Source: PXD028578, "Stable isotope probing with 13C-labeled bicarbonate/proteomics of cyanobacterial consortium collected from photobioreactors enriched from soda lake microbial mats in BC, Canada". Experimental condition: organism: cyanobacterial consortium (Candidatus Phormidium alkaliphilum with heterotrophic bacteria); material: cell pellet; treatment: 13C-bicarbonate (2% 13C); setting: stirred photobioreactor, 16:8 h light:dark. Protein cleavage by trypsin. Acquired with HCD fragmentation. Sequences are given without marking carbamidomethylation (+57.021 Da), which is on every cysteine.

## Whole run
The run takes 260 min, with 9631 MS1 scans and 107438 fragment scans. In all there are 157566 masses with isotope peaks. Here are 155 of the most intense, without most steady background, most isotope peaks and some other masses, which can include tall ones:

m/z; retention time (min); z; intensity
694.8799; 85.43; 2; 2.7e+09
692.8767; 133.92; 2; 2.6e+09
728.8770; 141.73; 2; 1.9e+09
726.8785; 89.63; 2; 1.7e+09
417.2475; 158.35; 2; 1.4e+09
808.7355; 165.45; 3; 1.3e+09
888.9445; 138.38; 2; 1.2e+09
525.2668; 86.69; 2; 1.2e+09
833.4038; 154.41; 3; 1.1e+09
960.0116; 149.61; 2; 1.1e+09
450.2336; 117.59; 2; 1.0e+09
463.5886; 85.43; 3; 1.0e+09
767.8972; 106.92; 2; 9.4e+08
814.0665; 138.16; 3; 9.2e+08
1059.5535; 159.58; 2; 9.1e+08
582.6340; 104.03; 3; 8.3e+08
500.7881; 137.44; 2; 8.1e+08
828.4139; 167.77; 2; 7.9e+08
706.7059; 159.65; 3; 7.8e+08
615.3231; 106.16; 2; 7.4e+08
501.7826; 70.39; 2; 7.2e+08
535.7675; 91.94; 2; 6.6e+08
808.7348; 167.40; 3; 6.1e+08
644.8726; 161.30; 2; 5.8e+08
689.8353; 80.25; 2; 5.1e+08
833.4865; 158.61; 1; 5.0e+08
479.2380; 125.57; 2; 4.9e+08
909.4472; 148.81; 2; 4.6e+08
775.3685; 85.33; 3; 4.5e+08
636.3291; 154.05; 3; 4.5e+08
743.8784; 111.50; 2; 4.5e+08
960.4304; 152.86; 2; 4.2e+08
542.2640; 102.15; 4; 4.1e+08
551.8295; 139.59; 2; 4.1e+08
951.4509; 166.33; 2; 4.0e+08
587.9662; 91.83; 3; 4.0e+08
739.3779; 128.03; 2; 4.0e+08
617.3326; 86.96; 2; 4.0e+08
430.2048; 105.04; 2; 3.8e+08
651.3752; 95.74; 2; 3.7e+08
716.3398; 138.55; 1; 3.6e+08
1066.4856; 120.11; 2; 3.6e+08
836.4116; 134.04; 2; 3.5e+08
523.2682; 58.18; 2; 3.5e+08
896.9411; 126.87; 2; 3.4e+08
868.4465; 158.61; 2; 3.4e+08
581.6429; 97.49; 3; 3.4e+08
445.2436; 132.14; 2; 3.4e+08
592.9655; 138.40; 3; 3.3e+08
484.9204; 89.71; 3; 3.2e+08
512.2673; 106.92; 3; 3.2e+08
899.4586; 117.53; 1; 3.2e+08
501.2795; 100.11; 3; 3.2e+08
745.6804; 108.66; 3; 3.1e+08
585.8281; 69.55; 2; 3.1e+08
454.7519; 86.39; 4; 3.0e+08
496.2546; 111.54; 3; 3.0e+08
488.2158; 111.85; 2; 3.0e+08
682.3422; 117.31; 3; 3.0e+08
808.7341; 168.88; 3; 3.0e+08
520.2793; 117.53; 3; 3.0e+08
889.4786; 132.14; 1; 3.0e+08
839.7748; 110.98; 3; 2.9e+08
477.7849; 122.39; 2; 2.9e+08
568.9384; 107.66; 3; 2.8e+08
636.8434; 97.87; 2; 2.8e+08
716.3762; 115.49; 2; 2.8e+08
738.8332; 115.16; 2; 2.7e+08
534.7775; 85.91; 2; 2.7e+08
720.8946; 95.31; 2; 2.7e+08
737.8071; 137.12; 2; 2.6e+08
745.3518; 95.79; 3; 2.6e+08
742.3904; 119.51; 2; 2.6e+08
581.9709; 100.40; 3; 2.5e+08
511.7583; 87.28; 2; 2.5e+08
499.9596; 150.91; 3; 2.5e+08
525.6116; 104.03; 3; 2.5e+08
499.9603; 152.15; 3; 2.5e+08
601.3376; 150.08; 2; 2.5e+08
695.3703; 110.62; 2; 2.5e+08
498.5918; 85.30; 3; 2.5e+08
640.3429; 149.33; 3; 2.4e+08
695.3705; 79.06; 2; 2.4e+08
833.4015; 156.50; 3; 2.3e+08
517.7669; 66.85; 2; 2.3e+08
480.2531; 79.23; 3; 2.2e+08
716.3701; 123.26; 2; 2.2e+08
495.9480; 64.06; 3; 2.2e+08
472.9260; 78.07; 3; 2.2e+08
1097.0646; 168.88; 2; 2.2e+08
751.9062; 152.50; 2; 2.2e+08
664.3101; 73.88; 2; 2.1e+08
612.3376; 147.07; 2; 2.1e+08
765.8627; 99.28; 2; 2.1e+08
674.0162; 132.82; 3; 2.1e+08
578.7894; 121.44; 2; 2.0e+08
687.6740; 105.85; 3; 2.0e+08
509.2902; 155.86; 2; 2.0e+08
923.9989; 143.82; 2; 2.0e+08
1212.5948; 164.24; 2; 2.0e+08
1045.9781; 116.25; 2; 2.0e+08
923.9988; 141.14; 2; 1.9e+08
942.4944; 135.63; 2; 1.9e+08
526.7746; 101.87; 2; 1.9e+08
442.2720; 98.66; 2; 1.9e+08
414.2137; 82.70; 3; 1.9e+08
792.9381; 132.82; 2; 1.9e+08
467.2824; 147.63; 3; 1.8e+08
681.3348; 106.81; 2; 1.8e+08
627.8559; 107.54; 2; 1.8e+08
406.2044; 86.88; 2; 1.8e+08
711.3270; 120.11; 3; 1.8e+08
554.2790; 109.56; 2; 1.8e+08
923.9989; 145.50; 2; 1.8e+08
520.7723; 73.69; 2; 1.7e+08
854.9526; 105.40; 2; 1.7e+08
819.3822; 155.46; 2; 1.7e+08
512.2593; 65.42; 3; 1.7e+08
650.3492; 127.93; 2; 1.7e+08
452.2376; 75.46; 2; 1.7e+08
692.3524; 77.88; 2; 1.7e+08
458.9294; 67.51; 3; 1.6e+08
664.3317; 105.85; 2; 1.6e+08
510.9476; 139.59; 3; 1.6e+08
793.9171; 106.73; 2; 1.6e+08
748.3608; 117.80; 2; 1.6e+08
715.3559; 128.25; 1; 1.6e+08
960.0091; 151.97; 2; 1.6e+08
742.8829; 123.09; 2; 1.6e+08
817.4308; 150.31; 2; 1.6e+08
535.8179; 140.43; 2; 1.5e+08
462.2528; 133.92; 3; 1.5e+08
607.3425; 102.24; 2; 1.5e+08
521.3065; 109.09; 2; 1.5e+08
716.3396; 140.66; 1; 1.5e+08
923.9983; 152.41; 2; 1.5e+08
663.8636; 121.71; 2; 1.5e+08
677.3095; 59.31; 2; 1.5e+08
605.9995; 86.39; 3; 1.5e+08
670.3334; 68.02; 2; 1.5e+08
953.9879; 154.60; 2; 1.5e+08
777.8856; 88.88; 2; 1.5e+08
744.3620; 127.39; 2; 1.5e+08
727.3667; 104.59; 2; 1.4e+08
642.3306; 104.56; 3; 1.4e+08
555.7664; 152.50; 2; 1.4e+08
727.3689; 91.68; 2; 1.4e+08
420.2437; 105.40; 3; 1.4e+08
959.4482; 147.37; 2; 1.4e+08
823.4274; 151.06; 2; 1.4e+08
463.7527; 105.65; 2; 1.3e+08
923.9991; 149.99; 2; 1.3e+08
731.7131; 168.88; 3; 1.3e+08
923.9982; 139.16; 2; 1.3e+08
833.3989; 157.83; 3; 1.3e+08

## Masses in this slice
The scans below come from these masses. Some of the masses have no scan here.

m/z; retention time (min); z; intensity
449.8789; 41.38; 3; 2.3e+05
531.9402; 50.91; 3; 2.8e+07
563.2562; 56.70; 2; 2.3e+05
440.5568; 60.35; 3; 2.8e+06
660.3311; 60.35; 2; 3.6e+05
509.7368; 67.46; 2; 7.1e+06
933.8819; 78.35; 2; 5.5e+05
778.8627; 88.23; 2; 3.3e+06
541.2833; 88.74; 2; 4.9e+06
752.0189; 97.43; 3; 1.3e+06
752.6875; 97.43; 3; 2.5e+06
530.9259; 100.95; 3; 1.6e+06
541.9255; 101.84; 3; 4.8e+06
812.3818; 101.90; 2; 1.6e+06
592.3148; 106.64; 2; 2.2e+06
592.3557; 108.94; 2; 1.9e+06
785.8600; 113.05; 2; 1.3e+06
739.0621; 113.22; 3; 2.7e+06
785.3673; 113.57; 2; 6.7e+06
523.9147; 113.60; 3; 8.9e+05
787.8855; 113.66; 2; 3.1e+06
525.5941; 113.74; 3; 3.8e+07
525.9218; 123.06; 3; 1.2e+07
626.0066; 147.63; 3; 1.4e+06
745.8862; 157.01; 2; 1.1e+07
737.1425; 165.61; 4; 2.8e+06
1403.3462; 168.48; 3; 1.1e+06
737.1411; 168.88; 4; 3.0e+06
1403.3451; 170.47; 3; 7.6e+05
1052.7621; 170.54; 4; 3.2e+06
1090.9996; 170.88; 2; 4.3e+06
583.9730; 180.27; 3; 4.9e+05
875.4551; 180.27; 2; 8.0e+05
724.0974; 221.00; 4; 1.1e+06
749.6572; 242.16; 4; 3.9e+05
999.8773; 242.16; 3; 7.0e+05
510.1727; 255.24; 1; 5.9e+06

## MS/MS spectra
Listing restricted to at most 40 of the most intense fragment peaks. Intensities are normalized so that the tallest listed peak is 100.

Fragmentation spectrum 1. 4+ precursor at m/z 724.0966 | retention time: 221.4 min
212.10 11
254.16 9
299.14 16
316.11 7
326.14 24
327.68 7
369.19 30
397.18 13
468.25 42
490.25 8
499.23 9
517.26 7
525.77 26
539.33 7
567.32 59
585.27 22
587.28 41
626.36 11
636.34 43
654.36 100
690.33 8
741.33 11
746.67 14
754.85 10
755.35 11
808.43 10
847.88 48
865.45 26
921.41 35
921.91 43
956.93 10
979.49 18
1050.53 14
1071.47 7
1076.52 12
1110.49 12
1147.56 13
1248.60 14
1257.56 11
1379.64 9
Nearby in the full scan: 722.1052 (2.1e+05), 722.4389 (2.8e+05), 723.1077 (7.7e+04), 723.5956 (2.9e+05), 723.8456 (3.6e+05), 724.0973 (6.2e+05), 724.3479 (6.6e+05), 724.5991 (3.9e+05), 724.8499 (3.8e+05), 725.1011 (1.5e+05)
Leading candidate: DKSLTRDYALEGSMFTAGSCVQ[Deamidated]WLR picked at isotope +1 (0.25) / DKSLTRDYALEGSMFTAGSCVQWLR picked at isotope +2 (0.10)
What each peak is for the leading candidate: 525.77 (b9^2+); 979.49 (b8); 1050.53 (b9); 490.25 (b8^2+); 517.26 (b9-NH3^2+)

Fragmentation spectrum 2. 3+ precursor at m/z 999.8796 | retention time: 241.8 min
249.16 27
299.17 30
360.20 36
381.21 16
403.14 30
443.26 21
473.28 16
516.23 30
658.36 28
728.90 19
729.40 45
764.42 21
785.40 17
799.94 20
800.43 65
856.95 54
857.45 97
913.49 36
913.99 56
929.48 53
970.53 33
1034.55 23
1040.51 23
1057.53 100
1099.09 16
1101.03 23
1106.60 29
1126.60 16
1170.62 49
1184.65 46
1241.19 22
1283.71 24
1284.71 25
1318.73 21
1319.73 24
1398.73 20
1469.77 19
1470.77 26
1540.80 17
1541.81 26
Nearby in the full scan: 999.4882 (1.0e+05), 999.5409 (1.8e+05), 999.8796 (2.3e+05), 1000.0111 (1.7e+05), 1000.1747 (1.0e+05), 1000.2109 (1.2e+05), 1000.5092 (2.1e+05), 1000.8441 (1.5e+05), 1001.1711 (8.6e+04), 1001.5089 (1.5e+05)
Leading candidate: DTGELLGVHIIGIHAADLIQEAANAIANR picked at isotope +2 (0.90)
What each peak is: 1057.53 (y10); 857.45 (b17^2+ iso1); 800.43 (y8); 913.99 (b18^2+ iso1); 856.95 (b17^2+); 929.48 (y9); 1170.62 (y11); 729.40 (y7); 360.20 (y3); 913.49 (b18^2+); 403.14 (b4); 516.23 (b5); 299.17 (int(NAI)); 658.36 (y6); 1470.77 (y14 iso1); 1541.81 (y15 iso1); 1284.71 (y12 iso1); 1283.71 (y12); 1319.73 (b13 iso1); 1040.51 (y10-NH3); 1318.73 (b13); 1398.73 (y13); 1469.77 (y14); 1540.80 (y15); 785.40 (b8); 473.28 (y4)

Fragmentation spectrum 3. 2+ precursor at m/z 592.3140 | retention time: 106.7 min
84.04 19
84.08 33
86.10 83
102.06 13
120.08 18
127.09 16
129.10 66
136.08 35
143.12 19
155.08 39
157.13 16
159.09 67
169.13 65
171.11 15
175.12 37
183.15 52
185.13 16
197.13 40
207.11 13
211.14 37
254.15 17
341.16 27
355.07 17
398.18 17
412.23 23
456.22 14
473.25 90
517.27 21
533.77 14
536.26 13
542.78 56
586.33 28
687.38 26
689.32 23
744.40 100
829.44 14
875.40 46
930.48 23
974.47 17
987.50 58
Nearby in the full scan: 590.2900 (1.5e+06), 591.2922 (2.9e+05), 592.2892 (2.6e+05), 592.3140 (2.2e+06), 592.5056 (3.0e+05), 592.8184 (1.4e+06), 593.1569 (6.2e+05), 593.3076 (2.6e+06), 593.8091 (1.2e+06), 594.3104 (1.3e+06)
Leading candidate: VPGWGTLPSNR (0.99)
What each peak is: 744.40 (y7); 473.25 (y4); 86.10 (Imm-L/I); 159.09 (Imm-W); 169.13 (a2); 987.50 (y9); 542.78 (y10^2+); 183.15 (int(LP-CO)); 197.13 (b2); 155.08 (int(PG)); 211.14 (int(LP)); 175.12 (y1); 586.33 (y5); 341.16 (int(PGW)); 687.38 (y6); 930.48 (y8); 254.15 (b3); 398.18 (int(PGWG)); 127.09 (int(PG-CO)); 456.22 (y4-NH3); 533.77 (y10-H2O^2+)

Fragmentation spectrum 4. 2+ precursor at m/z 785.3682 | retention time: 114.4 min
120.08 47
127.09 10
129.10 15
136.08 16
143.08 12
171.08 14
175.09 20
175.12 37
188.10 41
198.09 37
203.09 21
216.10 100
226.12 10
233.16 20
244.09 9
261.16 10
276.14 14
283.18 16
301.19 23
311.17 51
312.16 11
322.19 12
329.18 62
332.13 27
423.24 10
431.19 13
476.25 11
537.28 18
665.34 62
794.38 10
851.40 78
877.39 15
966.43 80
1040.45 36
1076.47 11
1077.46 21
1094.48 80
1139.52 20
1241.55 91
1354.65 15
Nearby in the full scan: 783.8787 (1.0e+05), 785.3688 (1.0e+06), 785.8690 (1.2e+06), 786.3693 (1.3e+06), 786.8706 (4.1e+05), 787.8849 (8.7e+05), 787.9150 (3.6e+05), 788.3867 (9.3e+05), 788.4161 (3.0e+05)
Leading candidate: AMEVVYSDEELER (0.90)
What each peak is: 175.12 (y1); 1040.45 (y8); 332.13 (b3); 203.09 (b2); 1139.52 (y9); 175.09 (a2); 136.08 (Imm-Y); 877.39 (y7); 431.19 (b4)

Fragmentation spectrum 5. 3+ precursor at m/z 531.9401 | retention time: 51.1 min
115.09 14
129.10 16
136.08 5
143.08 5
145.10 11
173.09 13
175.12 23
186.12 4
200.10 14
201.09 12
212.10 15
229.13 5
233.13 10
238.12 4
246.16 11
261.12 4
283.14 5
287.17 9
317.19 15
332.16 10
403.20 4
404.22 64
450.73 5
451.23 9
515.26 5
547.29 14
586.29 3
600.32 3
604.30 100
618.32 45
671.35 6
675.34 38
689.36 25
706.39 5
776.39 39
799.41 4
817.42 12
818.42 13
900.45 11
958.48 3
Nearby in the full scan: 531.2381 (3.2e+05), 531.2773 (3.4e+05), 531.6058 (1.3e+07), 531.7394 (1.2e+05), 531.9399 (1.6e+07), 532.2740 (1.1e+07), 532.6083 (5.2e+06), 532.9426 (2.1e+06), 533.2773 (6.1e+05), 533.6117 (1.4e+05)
Leading candidate: none found
A peptide near this m/z would explain some peaks: KGTPYAAQTAAESAAR, 3+, precursor 531.61. Ions: 175.12 (y1); 186.12 (b2); 246.16 (y2); 287.17 (b3); 317.19 (y3); 404.22 (y4); 547.29 (b5); 604.30 (y6); 618.32 (b6); 675.34 (y7); 689.36 (b7); 776.39 (y8); 817.42 (b8)

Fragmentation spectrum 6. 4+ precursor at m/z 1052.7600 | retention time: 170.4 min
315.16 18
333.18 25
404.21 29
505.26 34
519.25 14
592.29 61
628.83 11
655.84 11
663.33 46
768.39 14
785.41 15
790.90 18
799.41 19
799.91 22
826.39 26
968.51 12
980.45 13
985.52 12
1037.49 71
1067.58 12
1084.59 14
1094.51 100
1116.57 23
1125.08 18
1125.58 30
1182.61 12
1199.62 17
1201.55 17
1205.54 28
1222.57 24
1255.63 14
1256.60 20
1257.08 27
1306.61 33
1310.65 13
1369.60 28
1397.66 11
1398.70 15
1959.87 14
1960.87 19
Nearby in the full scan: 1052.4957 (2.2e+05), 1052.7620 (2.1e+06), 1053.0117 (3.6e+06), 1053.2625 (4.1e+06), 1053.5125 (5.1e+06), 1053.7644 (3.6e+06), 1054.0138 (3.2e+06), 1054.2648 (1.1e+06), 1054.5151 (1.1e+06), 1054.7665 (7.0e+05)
Leading candidate: QLTDKSQSLVDGAAQAVYNKFPYTTQMQGPNYASTAEGK (0.90)
What each peak is: 1094.51 (y11); 1037.49 (y10); 592.29 (y6); 663.33 (y7); 505.26 (y5); 404.21 (y4); 1205.54 (y12-NH3); 826.39 (y8); 333.18 (y3); 1222.57 (y12); 315.16 (y3-H2O); 519.25 (y10^2+); 1397.66 (y25^2+)

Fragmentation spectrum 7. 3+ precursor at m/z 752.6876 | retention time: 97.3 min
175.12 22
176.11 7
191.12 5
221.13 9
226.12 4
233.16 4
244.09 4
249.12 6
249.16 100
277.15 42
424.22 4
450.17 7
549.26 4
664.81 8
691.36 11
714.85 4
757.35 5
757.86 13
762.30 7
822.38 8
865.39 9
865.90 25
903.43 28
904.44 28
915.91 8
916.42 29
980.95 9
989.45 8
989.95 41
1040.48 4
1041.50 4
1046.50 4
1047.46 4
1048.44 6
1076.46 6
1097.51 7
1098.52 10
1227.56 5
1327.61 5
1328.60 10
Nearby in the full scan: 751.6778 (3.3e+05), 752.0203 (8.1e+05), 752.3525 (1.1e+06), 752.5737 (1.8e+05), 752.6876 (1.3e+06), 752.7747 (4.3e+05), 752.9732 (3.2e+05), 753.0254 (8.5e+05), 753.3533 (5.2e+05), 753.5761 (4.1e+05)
Leading candidate: YLFTSESVTEGHPDKICDR picked at isotope +2 (0.99)
What each peak is: 249.16 (a2); 277.15 (b2); 989.95 (y17^2+ iso1); 916.42 (y16^2+ iso1); 904.44 (y7 iso1); 903.43 (y7); 865.90 (y15^2+ iso1); 175.12 (y1); 757.86 (y13^2+ iso1); 691.36 (y5); 1098.52 (y9 iso1); 1328.60 (y11 iso1); 221.13 (int(FT-CO)); 865.39 (y15^2+); 915.91 (y16^2+); 989.45 (y17^2+); 1097.51 (y9); 450.17 (y3); 249.12 (int(FT)); 757.35 (y13^2+); 1327.61 (y11); 424.22 (b3); 549.26 (y9^2+)

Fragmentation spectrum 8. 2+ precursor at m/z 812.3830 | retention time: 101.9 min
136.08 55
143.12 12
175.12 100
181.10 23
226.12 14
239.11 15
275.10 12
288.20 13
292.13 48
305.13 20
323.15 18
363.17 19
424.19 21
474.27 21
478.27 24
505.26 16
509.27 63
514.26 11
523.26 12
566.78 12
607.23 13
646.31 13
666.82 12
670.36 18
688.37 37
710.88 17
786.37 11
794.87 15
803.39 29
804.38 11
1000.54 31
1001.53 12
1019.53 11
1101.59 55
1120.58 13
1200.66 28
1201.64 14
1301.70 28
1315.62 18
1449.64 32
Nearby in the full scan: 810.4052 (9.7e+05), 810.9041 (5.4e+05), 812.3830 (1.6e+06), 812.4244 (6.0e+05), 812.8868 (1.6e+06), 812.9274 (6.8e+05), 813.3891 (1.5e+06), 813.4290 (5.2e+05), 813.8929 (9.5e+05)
Leading candidate: YQAEDLTDELRDR (0.99)
What each peak is: 175.12 (y1); 509.27 (y8^2+); 136.08 (Imm-Y); 292.13 (b2); 688.37 (y5); 1449.64 (b12); 803.39 (y6); 363.17 (b3); 670.36 (y5-H2O); 1315.62 (y11-NH3); 607.23 (b5); 566.78 (y9^2+); 275.10 (b2-NH3); 666.82 (y11^2+); 786.37 (y6-NH3); 514.26 (int(DELR))
Probably co-isolated: GQHTVTGALLGDGELR, 2+, precursor 812.43. Ions: 288.20 (y2); 323.15 (b3); 424.19 (b4); 474.27 (y4); 523.26 (b5); 646.31 (y6); 1000.54 (y10); 1101.59 (y11); 1200.66 (y12); 1301.70 (y13)

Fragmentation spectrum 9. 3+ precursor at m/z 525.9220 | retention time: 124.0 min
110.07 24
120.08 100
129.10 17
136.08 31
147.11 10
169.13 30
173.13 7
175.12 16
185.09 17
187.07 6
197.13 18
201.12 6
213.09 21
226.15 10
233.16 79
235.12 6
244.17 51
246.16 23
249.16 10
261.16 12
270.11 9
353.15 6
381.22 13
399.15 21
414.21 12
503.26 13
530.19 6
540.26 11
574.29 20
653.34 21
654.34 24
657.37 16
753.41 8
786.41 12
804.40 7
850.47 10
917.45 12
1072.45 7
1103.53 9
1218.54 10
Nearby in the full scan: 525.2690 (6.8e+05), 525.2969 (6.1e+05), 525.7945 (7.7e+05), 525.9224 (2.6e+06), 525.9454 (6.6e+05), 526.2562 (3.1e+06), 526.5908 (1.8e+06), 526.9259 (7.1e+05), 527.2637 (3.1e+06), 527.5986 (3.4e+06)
Leading candidate: IFPN[Deamidated]GEMEYLHPK (0.98)
What each peak is: 120.08 (Imm-F); 233.16 (a2); 244.17 (y2); 136.08 (Imm-Y); 110.07 (Imm-H); 213.09 (int(PN[Deamidated])); 399.15 (int(PN[Deamidated]GE)); 185.09 (int(PN[Deamidated]-CO)); 129.10 (y1-H2O); 657.37 (y5); 381.22 (y3); 414.21 (int(YLH)); 786.41 (y6); 261.16 (b2); 917.45 (y7); 226.15 (y2-H2O); 1218.54 (y10); 147.11 (y1); 270.11 (int(PN[Deamidated]G)); 187.07 (int(GE)); 530.19 (int(PN[Deamidated]GEM)); 235.12 (int(HP))

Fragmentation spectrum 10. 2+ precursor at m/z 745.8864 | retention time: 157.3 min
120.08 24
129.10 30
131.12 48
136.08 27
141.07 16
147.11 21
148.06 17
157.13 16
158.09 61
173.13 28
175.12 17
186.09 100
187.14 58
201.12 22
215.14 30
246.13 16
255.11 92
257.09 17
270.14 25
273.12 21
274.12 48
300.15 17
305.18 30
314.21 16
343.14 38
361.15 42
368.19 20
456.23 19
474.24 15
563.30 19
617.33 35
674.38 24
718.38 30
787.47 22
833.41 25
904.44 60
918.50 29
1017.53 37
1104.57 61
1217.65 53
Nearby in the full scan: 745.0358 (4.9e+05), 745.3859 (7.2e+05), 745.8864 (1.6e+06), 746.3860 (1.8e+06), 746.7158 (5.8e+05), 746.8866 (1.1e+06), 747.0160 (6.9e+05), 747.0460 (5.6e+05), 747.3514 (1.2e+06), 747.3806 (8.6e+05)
Leading candidate: LCSLLADTPLMEK (0.99)
What each peak is: 904.44 (y8); 1217.65 (y11); 274.12 (b2); 361.15 (b3); 343.14 (b3-H2O); 1017.53 (y9); 617.33 (y5); 718.38 (y6); 129.10 (y1-H2O); 833.41 (y7); 147.11 (y1); 456.23 (b4-H2O); 300.15 (int(LAD)); 246.13 (a2); 314.21 (int(SLL)); 474.24 (b4)
Probably co-isolated: NASLGEMIQQLSAK, 2+, precursor 745.39. Ions: 186.09 (b2); 273.12 (b3); 305.18 (y3); 674.38 (y6); 787.47 (y7); 918.50 (y8); 1104.57 (y10)

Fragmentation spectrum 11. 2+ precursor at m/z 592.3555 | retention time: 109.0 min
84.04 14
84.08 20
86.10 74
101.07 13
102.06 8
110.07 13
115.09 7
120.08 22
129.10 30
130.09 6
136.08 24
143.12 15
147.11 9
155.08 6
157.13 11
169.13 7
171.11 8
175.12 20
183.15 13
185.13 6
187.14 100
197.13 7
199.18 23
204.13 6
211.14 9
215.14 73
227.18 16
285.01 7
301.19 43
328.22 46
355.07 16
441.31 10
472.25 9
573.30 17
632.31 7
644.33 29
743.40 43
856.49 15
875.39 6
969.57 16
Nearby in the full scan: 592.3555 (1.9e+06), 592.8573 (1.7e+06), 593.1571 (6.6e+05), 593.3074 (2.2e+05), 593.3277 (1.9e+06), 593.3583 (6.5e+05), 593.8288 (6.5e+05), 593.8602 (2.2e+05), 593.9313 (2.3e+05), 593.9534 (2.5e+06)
Leading candidate: TILIVATGNPGK (0.99)
What each peak is: 187.14 (a2); 86.10 (Imm-L/I); 215.14 (b2); 328.22 (b3); 301.19 (y3); 743.40 (y8); 129.10 (y1-H2O); 644.33 (y7); 199.18 (int(IL-CO)); 84.08 (Imm-K-NH3); 573.30 (y6); 227.18 (int(IL)); 969.57 (y10); 143.12 (int(VA-CO)); 856.49 (y9); 441.31 (b4); 472.25 (y5); 147.11 (y1); 171.11 (int(VA)); 197.13 (b2-H2O); 204.13 (y2); 130.09 (y1-NH3); 155.08 (int(PG))

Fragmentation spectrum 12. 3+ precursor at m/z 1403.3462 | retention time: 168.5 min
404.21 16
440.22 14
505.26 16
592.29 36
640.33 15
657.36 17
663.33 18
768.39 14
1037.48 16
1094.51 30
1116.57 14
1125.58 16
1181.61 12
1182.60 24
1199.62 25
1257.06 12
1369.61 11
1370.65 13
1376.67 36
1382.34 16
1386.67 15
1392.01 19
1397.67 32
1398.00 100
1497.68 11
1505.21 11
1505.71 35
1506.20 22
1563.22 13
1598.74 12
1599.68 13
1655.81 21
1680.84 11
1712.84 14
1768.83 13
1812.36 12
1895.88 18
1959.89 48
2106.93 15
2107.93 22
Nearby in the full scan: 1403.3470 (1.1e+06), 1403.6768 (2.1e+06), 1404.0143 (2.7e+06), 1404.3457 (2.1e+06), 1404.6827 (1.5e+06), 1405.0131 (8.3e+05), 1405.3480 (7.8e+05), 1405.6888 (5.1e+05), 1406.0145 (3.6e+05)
The same neutral mass as scan 6, at another charge, but 2 min earlier. Shared peaks include that scan's y4, y5, y6, y7, y10, y11 and y25^2+.
Leading candidate: QLTDKSQSLVDGAAQAVYNKFPYTTQMQGPNYASTAEGK (0.60)
What each peak is: 592.29 (y6); 1397.67 (y25^2+); 1094.51 (y11); 663.33 (y7); 505.26 (y5); 1037.48 (y10); 404.21 (y4); 440.22 (b4-H2O); 1181.61 (b22^2+)

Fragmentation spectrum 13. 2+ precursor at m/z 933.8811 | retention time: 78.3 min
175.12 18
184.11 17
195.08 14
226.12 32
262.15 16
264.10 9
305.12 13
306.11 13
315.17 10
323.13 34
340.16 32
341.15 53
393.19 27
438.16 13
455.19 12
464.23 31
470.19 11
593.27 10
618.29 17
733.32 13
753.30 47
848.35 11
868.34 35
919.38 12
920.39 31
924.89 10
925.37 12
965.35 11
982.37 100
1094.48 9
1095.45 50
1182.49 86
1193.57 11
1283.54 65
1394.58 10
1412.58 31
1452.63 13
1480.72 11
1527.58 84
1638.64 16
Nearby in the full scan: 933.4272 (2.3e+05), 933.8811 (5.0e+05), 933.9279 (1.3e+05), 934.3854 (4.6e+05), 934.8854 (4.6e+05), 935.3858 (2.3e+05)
Leading candidate: NPQDETSLNDCEAMSR (0.99)
What each peak is: 982.37 (y8); 1182.49 (y10); 1527.58 (y13); 1283.54 (y11); 341.15 (int(PQD)); 1095.45 (y9); 753.30 (y6); 868.34 (y7); 323.13 (b3-NH3); 340.16 (b3); 226.12 (int(PQ)); 464.23 (y4); 1412.58 (y12); 393.19 (y3); 175.12 (y1); 184.11 (a2); 1638.64 (y14-NH3); 262.15 (y2); 195.08 (b2-NH3); 438.16 (b4-NH3); 925.37 (precursor-NH3^2+); 455.19 (b4); 965.35 (y8-NH3); 470.19 (int(PQDE)); 1394.58 (y12-H2O); 924.89 (precursor-H2O^2+); 315.17 (int(SLN)); 593.27 (y5)

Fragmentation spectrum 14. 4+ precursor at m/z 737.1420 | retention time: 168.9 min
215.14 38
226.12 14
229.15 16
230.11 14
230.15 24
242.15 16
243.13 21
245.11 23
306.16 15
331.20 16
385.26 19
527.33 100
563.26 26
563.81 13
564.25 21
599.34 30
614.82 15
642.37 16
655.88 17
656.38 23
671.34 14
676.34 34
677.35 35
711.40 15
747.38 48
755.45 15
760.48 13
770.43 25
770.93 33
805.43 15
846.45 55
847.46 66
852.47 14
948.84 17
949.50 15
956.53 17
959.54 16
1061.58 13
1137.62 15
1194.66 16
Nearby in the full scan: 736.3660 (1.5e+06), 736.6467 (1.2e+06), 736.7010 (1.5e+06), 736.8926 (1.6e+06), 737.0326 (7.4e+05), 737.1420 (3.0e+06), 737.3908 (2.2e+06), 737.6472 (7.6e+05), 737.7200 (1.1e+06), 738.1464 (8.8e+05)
Leading candidate: TKTPTLDEFGSNLTQLAGEGKLDPVVGR picked at isotope +2 (0.75) / TKTPTLDEFGSN[Deamidated]LTQLAGEGKLDPVVGR picked at isotope +1 (0.10)
What each peak is for the leading candidate: 527.33 (y5); 770.93 (y15^2+ iso1); 599.34 (y12^2+); 770.43 (y15^2+); 230.15 (b2); 656.38 (y13^2+ iso1); 655.88 (y13^2+); 642.37 (y6); 242.15 (int(LAG)); 331.20 (b3); 755.45 (y7); 711.40 (y14-NH3^2+); 563.81 (y11^2+)

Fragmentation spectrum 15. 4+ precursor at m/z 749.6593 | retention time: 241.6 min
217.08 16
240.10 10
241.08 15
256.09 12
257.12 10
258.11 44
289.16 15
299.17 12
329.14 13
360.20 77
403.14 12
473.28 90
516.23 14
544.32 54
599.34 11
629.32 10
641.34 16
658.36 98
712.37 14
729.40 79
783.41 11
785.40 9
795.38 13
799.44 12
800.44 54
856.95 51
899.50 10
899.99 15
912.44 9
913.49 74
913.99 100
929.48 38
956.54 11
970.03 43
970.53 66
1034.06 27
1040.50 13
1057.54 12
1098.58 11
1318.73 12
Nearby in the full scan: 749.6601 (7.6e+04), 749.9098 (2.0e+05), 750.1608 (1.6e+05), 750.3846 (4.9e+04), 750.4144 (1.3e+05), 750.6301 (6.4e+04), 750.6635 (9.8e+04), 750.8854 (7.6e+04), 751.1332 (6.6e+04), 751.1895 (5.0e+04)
Leading candidate: DTGELLGVHIIGIHAADLIQEAANAIANR (0.90)
What each peak is: 913.99 (b18^2+ iso1); 658.36 (y6); 473.28 (y4); 729.40 (y7); 360.20 (y3); 913.49 (b18^2+); 970.53 (b19^2+ iso1); 800.44 (y8); 544.32 (y5); 856.95 (b17^2+); 258.11 (int(QE)); 970.03 (b19^2+); 929.48 (y9); 1034.06 (b20^2+); 641.34 (y6-NH3); 217.08 (b2); 289.16 (y2); 516.23 (b5); 712.37 (y7-NH3); 329.14 (int(QEA)); 1040.50 (y10-NH3); 256.09 (b3-H2O); 1057.54 (y10); 403.14 (b4); 1318.73 (b13); 299.17 (int(NAI)); 799.44 (b16^2+); 783.41 (y8-NH3); 1098.58 (b21^2+); 629.32 (b6); 240.10 (int(QE-H2O)); 257.12 (int(AAN)); 785.40 (b8); 912.44 (y9-NH3)

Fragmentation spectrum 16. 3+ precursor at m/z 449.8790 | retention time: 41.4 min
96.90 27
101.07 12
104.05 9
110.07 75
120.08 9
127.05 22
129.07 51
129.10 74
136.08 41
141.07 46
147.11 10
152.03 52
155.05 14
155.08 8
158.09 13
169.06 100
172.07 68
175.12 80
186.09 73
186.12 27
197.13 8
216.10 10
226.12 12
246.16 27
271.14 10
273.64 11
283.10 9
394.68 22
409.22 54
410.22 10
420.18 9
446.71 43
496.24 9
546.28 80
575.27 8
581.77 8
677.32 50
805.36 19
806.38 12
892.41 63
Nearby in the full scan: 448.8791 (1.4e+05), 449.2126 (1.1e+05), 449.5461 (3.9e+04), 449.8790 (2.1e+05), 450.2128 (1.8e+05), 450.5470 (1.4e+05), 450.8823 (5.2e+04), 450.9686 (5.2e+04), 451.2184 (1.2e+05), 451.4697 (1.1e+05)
Leading candidate: GQGNVSQMHYAR (0.99)
What each peak is: 169.06 (b2-NH3); 546.28 (y4); 175.12 (y1); 110.07 (Imm-H); 186.09 (b2); 172.07 (int(GN)); 892.41 (y7); 409.22 (y3); 677.32 (y5); 446.71 (y7^2+); 136.08 (Imm-Y); 246.16 (y2); 394.68 (y6-NH3^2+); 805.36 (y6); 158.09 (a2); 101.07 (Imm-Q); 273.64 (y4^2+); 216.10 (int(SQ)); 271.14 (int(GNV)); 104.05 (Imm-M); 496.24 (y8^2+); 581.77 (y10^2+)

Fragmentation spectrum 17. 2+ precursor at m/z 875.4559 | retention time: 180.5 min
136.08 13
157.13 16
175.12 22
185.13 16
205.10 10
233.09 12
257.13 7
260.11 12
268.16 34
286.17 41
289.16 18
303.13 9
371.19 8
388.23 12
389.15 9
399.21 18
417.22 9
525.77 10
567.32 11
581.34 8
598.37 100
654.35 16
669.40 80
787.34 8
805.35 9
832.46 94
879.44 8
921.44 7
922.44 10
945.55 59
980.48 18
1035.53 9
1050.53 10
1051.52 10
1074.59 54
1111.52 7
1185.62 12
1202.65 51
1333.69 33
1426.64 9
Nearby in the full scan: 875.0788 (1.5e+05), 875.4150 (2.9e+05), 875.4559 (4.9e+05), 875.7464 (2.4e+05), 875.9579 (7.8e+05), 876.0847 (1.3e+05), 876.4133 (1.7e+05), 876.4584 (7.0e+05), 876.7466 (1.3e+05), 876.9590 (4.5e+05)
Leading candidate: ALTMMQELYAPIVNR (0.99)
What each peak is: 598.37 (y5); 832.46 (y7); 669.40 (y6); 945.55 (y8); 1074.59 (y9); 1202.65 (y10); 286.17 (b3); 268.16 (b3-H2O); 1333.69 (y11); 175.12 (y1); 399.21 (b4-H2O); 289.16 (y2); 157.13 (a2); 185.13 (b2); 136.08 (Imm-Y); 1185.62 (y10-NH3); 388.23 (y3); 260.11 (int(MQ)); 233.09 (int(TM)); 205.10 (int(TM-CO)); 417.22 (b4); 389.15 (int(MQE)); 805.35 (b7); 787.34 (b7-H2O); 581.34 (y5-NH3); 371.19 (int(QEL))

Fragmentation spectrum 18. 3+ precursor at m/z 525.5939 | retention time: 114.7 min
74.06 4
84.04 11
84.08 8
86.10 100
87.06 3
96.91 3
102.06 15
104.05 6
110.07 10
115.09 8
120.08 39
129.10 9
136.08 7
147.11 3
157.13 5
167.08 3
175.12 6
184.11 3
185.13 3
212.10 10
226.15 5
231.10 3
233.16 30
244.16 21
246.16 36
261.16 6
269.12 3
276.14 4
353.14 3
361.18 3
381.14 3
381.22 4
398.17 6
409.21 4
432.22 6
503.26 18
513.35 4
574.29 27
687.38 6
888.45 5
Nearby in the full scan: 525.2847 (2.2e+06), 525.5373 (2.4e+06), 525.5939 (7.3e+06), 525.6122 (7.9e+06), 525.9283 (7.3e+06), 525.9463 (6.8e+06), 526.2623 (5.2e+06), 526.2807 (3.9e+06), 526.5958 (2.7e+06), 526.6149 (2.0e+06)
Against scan 9, the neutral mass is about 0.98 Da lighter. Shared peaks include scan 9's b2, y1, y2 and y3.
Leading candidate: IFPNGEMEYLHPK (0.90)
What each peak is: 86.10 (Imm-L/I); 120.08 (Imm-F); 233.16 (a2); 244.16 (y2); 102.06 (Imm-E); 84.04 (Imm-E-H2O); 110.07 (Imm-H); 212.10 (int(PN)); 129.10 (y1-H2O); 84.08 (Imm-K-NH3); 136.08 (Imm-Y); 104.05 (Imm-M); 398.17 (int(PNGE)); 261.16 (b2); 226.15 (y2-H2O); 74.06 (y1^2+); 381.22 (y3); 147.11 (y1); 184.11 (int(PN-CO)); 269.12 (int(PNG)); 87.06 (Imm-N)

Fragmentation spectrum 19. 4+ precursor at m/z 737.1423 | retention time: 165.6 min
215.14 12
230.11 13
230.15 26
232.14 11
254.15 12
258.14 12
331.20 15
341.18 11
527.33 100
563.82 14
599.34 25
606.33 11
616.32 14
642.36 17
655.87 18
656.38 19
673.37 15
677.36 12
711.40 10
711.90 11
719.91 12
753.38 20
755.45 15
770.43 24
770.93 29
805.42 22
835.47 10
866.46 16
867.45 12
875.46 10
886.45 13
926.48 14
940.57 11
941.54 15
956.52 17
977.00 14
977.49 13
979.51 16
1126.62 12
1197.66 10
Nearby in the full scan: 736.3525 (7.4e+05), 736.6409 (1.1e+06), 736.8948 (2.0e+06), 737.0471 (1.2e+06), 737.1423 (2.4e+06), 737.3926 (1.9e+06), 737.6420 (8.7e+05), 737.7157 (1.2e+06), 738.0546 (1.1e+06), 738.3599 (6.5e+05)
Leading candidate: TKTPTLDEFGSNLTQLAGEGKLDPVVGR picked at isotope +2 (0.85) / TKTPTLDEFGSN[Deamidated]LTQLAGEGKLDPVVGR picked at isotope +1 (0.05)
What each peak is for the leading candidate: 527.33 (y5); 770.93 (y15^2+ iso1); 230.15 (b2); 599.34 (y12^2+); 770.43 (y15^2+); 753.38 (b14^2+); 656.38 (y13^2+ iso1); 655.87 (y13^2+); 642.36 (y6); 755.45 (y7); 331.20 (b3); 563.82 (y11^2+); 886.45 (b8); 230.11 (int(TQ)); 1126.62 (y11); 215.14 (int(TL)); 719.91 (y14^2+); 232.14 (y2); 711.90 (y14-NH3^2+ iso1); 940.57 (y9); 1197.66 (y12); 711.40 (y14-NH3^2+)

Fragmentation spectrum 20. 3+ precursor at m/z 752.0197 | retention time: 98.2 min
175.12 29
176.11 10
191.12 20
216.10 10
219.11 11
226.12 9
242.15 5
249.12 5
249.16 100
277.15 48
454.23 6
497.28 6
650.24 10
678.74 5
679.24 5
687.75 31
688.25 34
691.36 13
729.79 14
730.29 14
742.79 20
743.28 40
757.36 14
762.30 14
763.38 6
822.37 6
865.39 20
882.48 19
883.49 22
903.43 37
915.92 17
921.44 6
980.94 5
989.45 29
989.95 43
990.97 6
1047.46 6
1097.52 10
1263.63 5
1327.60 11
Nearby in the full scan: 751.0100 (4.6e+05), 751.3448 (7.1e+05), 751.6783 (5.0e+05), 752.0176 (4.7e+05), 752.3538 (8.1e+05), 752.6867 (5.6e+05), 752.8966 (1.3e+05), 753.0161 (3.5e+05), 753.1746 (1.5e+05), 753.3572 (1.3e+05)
Leading candidate: YLFTSESVTEGHPDKICDR (0.99)
What each peak is: 249.16 (a2); 277.15 (b2); 989.95 (y17^2+ iso1); 903.43 (y7); 175.12 (y1); 989.45 (y17^2+); 865.39 (y15^2+); 915.92 (y16^2+); 757.36 (y13^2+); 691.36 (y5); 1327.60 (y11); 1097.52 (y9); 249.12 (int(FT)); 980.94 (y17-NH3^2+)

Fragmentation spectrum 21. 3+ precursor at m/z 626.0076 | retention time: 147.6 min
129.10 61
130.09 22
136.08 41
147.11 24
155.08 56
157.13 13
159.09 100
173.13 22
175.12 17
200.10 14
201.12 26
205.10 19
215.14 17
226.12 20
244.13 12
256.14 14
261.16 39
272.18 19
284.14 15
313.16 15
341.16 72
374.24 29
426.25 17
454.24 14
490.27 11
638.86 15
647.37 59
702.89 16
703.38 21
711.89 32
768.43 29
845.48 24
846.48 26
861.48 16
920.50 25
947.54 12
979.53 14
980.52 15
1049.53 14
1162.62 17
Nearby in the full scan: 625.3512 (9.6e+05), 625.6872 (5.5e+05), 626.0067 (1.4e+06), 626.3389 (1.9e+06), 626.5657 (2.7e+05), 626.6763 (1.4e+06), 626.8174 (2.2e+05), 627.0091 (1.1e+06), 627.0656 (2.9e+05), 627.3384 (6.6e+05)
Leading candidate: GPWLEPLRGPNGLDLNK (0.90)
What each peak is: 159.09 (Imm-W); 341.16 (b3); 129.10 (y1-H2O); 647.37 (y12^2+); 155.08 (b2); 261.16 (y2); 711.89 (y13^2+); 374.24 (y3); 768.43 (y14^2+); 147.11 (y1); 130.09 (y1-NH3); 703.38 (y13-H2O^2+ iso1); 426.25 (a4); 702.89 (y13-H2O^2+); 861.48 (y15^2+); 284.14 (int(PW)); 638.86 (y12-NH3^2+); 313.16 (a3); 454.24 (b4); 256.14 (int(PW-CO)); 244.13 (y2-NH3)

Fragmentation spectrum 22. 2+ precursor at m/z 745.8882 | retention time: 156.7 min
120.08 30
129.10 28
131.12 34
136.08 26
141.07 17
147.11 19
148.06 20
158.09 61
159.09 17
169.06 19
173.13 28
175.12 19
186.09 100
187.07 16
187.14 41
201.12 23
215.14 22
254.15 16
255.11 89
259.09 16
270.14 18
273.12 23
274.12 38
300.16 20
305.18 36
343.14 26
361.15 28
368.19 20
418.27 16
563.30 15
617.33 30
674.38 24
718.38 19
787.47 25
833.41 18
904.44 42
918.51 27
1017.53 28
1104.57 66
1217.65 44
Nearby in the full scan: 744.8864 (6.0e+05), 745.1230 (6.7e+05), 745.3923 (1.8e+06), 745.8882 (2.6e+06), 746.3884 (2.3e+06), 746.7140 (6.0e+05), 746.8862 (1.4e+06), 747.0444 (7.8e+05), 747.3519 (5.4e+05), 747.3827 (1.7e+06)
The same precursor as scan 10. Recurring here: that scan's b3, y1, y5, y6, y7, y8, y9 and y11.
Leading candidate: LCSLLADTPLMEK (0.90)
What each peak is: 1217.65 (y11); 904.44 (y8); 274.12 (b2); 617.33 (y5); 1017.53 (y9); 129.10 (y1-H2O); 361.15 (b3); 343.14 (b3-H2O); 300.16 (int(LAD)); 147.11 (y1); 718.38 (y6); 833.41 (y7)
Probably co-isolated: NASLGEMIQQLSAK, 2+, precursor 745.39. Ions: 186.09 (b2); 273.12 (b3); 305.18 (y3); 418.27 (y4); 674.38 (y6); 787.47 (y7); 918.51 (y8); 1104.57 (y10)

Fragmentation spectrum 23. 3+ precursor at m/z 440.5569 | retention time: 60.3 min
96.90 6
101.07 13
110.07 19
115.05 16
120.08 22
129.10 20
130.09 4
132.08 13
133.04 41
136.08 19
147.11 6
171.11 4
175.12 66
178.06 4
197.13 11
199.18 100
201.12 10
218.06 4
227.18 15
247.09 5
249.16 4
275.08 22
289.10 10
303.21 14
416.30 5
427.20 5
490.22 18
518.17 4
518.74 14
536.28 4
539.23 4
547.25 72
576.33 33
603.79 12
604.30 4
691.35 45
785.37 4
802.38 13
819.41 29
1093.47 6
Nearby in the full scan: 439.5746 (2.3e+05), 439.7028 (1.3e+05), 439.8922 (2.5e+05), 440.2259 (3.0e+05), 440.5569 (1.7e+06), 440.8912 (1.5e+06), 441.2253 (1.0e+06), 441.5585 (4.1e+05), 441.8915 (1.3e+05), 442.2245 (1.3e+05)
Leading candidate: LLGGCQDCLKR (0.99)
What each peak is: 199.18 (a2); 547.25 (y9^2+); 175.12 (y1); 691.35 (y5); 133.04 (Imm-C(cam)); 576.33 (y4); 819.41 (y6); 275.08 (int(GGC)); 490.22 (y7^2+); 115.05 (int(GG)); 227.18 (b2); 518.74 (y8^2+); 303.21 (y2); 802.38 (y6-NH3); 101.07 (Imm-Q); 603.79 (y10^2+); 289.10 (int(CQ)); 416.30 (y3); 218.06 (int(GC)); 171.11 (int(LG))

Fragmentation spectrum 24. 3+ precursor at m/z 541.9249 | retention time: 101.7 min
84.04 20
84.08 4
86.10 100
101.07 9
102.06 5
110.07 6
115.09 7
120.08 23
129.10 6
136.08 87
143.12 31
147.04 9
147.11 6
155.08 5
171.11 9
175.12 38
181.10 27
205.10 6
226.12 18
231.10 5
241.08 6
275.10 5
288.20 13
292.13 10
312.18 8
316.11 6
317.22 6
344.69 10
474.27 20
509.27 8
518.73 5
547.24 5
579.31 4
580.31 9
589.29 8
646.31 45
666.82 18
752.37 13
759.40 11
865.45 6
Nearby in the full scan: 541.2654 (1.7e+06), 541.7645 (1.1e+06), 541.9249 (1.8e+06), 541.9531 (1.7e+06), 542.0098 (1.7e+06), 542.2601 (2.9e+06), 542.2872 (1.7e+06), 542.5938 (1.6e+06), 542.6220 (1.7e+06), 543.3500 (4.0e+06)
Same neutral mass as scan 8, at another charge and at about the same time. Recurring here: that scan's b2, y1, y8^2+ and y11^2+.
Leading candidate: YQAEDLTDELRDR (0.90)
What each peak is: 86.10 (Imm-L/I); 136.08 (Imm-Y); 175.12 (y1); 84.04 (Imm-E-H2O); 666.82 (y11^2+); 344.69 (y5^2+); 292.13 (b2); 101.07 (Imm-Q); 509.27 (y8^2+); 316.11 (int(AED)); 275.10 (b2-NH3); 102.06 (Imm-E)
Probably co-isolated: GQHTVTGALLGDGELR, 3+, precursor 541.95. Ions: 288.20 (y2); 474.27 (y4); 589.29 (y5); 646.31 (y6); 752.37 (b8); 759.40 (y7); 865.45 (b9)

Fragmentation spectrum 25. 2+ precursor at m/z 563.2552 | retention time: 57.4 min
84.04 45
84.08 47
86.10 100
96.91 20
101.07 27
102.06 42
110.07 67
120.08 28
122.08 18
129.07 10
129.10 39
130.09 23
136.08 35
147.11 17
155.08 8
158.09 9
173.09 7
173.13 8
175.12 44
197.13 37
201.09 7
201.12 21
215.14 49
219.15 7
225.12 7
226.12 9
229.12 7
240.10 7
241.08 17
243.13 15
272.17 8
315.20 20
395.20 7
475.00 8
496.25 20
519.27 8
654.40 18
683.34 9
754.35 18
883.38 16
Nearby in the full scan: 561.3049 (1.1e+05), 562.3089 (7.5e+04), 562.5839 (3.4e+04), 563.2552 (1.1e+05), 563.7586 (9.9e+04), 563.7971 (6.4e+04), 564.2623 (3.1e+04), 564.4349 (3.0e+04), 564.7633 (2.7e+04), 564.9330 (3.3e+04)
Leading candidate: EIEEETGYR (0.99)
What each peak is: 86.10 (Imm-L/I); 215.14 (a2); 84.04 (Imm-E-H2O); 175.12 (y1); 102.06 (a1); 136.08 (Imm-Y); 496.25 (y4); 883.38 (y7); 243.13 (b2); 158.09 (y1-NH3); 395.20 (y3); 225.12 (b2-H2O)

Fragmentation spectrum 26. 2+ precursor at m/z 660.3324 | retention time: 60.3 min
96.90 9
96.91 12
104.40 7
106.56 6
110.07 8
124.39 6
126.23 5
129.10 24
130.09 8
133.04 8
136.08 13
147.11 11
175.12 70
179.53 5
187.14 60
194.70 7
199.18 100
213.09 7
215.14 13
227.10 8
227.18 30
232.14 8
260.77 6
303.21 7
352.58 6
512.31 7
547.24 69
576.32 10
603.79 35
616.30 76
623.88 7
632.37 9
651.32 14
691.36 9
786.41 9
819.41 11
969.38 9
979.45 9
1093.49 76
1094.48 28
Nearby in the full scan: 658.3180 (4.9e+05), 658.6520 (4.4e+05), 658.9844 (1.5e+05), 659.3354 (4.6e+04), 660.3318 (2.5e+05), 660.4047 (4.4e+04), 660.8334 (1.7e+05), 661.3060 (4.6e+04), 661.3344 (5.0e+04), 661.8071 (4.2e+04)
Same neutral mass as scan 23, at another charge and at about the same time. Recurring here: scan 23's b2, y1, y2, y4, y5, y6, y9^2+ and y10^2+.
Leading candidate: LLGGCQDCLKR (0.99)
What each peak is: 199.18 (a2); 1093.49 (y9); 175.12 (y1); 547.24 (y9^2+); 603.79 (y10^2+); 227.18 (b2); 651.32 (precursor-H2O^2+); 819.41 (y6); 576.32 (y4); 691.36 (y5); 979.45 (y7); 133.04 (Imm-C(cam)); 303.21 (y2)

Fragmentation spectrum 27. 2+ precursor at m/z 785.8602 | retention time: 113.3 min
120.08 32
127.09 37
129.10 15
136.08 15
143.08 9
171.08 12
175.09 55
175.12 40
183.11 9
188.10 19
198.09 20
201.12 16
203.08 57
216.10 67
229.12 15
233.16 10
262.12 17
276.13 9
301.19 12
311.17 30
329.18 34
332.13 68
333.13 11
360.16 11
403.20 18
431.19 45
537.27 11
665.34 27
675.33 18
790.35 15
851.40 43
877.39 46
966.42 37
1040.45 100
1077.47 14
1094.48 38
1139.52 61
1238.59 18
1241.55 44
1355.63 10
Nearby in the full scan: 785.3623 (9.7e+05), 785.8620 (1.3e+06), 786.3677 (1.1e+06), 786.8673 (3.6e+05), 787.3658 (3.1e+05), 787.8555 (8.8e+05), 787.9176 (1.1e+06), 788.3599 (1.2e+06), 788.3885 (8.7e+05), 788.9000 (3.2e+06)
Leading candidate: AMEVVYSDEELER picked at isotope +1 (0.99)
What each peak is: 1040.45 (y8); 332.13 (b3); 1139.52 (y9); 203.08 (b2); 175.09 (a2); 877.39 (y7); 431.19 (b4); 175.12 (y1); 1238.59 (y10); 403.20 (a4); 675.33 (y5); 201.12 (int(EV-CO)); 136.08 (Imm-Y); 790.35 (y6); 229.12 (int(EV)); 360.16 (int(MEV))

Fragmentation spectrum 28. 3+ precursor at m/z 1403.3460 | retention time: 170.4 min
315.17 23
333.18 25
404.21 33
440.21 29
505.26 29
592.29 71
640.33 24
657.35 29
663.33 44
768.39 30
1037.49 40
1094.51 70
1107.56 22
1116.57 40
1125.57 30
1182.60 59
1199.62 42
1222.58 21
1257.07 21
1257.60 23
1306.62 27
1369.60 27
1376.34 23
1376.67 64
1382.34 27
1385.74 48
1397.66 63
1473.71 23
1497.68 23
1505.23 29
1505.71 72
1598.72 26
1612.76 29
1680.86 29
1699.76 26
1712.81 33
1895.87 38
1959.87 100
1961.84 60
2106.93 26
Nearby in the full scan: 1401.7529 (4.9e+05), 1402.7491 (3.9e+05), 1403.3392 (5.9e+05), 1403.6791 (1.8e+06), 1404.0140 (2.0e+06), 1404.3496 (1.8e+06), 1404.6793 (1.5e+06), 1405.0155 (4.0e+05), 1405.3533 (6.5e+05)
Same neutral mass as scan 6, in a different charge state and at about the same time. The peaks in common include that scan's y4, y5, y6, y7, y10, y11, y12 and y25^2+.
Leading candidate: QLTDKSQSLVDGAAQAVYNKFPYTTQMQGPNYASTAEGK (0.60)
What each peak is: 592.29 (y6); 1094.51 (y11); 1397.66 (y25^2+); 663.33 (y7); 1037.49 (y10); 404.21 (y4); 505.26 (y5); 440.21 (b4-H2O); 333.18 (y3); 315.17 (y3-H2O); 1222.58 (y12)

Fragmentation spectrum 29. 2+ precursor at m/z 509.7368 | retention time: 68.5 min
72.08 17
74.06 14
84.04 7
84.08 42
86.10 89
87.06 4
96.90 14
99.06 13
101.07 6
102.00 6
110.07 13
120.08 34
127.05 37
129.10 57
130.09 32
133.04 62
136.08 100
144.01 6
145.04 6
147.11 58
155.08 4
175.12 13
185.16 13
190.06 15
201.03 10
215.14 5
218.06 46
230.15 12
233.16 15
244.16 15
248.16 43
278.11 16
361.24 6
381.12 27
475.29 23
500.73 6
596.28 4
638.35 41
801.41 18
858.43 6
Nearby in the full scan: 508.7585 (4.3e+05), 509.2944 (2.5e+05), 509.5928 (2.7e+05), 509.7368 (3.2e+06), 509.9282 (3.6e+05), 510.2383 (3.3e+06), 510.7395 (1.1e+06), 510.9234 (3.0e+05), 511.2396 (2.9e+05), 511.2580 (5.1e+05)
Leading candidate: CGYYNITK (0.99)
What each peak is: 136.08 (Imm-Y); 86.10 (Imm-L/I); 133.04 (a1); 147.11 (y1); 129.10 (y1-H2O); 218.06 (b2); 248.16 (y2); 84.08 (Imm-K-NH3); 638.35 (y5); 130.09 (y1-NH3); 381.12 (b3); 475.29 (y4); 801.41 (y6); 278.11 (int(YN)); 190.06 (a2); 74.06 (Imm-T); 230.15 (y2-H2O); 361.24 (y3); 858.43 (y7); 500.73 (precursor-H2O^2+); 215.14 (int(IT)); 87.06 (Imm-N)

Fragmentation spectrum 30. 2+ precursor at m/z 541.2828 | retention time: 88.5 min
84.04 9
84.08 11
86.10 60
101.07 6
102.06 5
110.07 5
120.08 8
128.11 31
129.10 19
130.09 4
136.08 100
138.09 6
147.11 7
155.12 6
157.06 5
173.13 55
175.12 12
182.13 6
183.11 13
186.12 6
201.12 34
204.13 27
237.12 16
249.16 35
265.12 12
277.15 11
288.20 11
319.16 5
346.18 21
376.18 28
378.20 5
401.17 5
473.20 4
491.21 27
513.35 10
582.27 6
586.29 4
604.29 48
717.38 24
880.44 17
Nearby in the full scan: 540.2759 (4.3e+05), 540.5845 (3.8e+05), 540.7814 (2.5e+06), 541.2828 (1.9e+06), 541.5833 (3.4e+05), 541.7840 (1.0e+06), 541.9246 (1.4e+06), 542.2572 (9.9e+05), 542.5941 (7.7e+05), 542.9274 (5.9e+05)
Leading candidate: TDVVYSEIR (0.85)
What each peak is: 136.08 (Imm-Y); 86.10 (Imm-L/I); 175.12 (y1); 288.20 (y2); 84.04 (Imm-E-H2O); 102.06 (Imm-E)

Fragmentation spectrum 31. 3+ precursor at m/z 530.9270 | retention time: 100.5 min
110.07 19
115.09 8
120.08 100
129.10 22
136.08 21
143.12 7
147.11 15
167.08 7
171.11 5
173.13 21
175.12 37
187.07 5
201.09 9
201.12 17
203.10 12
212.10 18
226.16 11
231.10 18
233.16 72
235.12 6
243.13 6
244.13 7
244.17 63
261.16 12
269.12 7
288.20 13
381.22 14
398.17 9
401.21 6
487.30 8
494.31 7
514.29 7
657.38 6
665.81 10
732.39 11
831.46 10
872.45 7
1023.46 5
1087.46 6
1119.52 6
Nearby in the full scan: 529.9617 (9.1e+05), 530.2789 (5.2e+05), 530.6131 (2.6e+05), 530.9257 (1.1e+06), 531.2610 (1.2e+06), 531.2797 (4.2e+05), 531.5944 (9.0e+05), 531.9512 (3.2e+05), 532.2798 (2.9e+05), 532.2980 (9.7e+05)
Against scan 18, this peptide measures about 16.00 Da heavier. The peaks in common include scan 18's b2, y1, y2 and y3.
Leading candidate: IFPNGEM[Oxidation]EYLHPK (0.99)
What each peak is: 120.08 (Imm-F); 233.16 (a2); 244.17 (y2); 129.10 (y1-H2O); 136.08 (Imm-Y); 110.07 (Imm-H); 212.10 (int(PN)); 147.11 (y1); 381.22 (y3); 261.16 (b2); 226.16 (y2-H2O); 665.81 (y11^2+); 398.17 (int(PNGE)); 269.12 (int(PNG)); 494.31 (y4); 657.38 (y5); 1119.52 (y9); 235.12 (int(HP)); 187.07 (int(GE))

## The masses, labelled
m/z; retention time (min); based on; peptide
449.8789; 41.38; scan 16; GQGNVSQMHYAR
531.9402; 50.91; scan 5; no label
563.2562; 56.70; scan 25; EIEEETGYR
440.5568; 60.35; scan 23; LLGGCQDCLKR
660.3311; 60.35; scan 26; LLGGCQDCLKR
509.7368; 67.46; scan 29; CGYYNITK
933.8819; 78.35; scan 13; NPQDETSLNDCEAMSR
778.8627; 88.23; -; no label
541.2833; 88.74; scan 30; TDVVYSEIR
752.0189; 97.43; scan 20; YLFTSESVTEGHPDKICDR
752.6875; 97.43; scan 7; YLFTSESVTEGHPDKICDR picked at isotope +2
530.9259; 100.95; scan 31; IFPNGEM[Oxidation]EYLHPK
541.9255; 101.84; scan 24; YQAEDLTDELRDR
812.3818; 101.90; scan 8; YQAEDLTDELRDR
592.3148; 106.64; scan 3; VPGWGTLPSNR
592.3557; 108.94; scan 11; TILIVATGNPGK
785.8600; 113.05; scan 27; AMEVVYSDEELER picked at isotope +1
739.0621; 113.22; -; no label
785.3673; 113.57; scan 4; AMEVVYSDEELER
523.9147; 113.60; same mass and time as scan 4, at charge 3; AMEVVYSDEELER
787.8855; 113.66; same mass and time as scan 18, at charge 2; IFPNGEMEYLHPK
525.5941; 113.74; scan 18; IFPNGEMEYLHPK
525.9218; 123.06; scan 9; IFPN[Deamidated]GEMEYLHPK
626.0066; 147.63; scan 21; GPWLEPLRGPNGLDLNK
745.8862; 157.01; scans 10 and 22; LCSLLADTPLMEK
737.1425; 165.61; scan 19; TKTPTLDEFGSNLTQLAGEGKLDPVVGR picked at isotope +2
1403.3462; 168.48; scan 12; QLTDKSQSLVDGAAQAVYNKFPYTTQMQGPNYASTAEGK (uncertain)
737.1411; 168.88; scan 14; TKTPTLDEFGSNLTQLAGEGKLDPVVGR picked at isotope +2 (uncertain)
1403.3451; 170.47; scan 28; QLTDKSQSLVDGAAQAVYNKFPYTTQMQGPNYASTAEGK (uncertain)
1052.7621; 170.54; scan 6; QLTDKSQSLVDGAAQAVYNKFPYTTQMQGPNYASTAEGK
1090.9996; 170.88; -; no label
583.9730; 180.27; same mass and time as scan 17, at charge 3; ALTMMQELYAPIVNR
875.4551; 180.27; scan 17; ALTMMQELYAPIVNR
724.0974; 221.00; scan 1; DKSLTRDYALEGSMFTAGSCVQ[Deamidated]WLR picked at isotope +1 (only a guess)
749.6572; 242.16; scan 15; DTGELLGVHIIGIHAADLIQEAANAIANR
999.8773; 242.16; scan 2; DTGELLGVHIIGIHAADLIQEAANAIANR picked at isotope +2
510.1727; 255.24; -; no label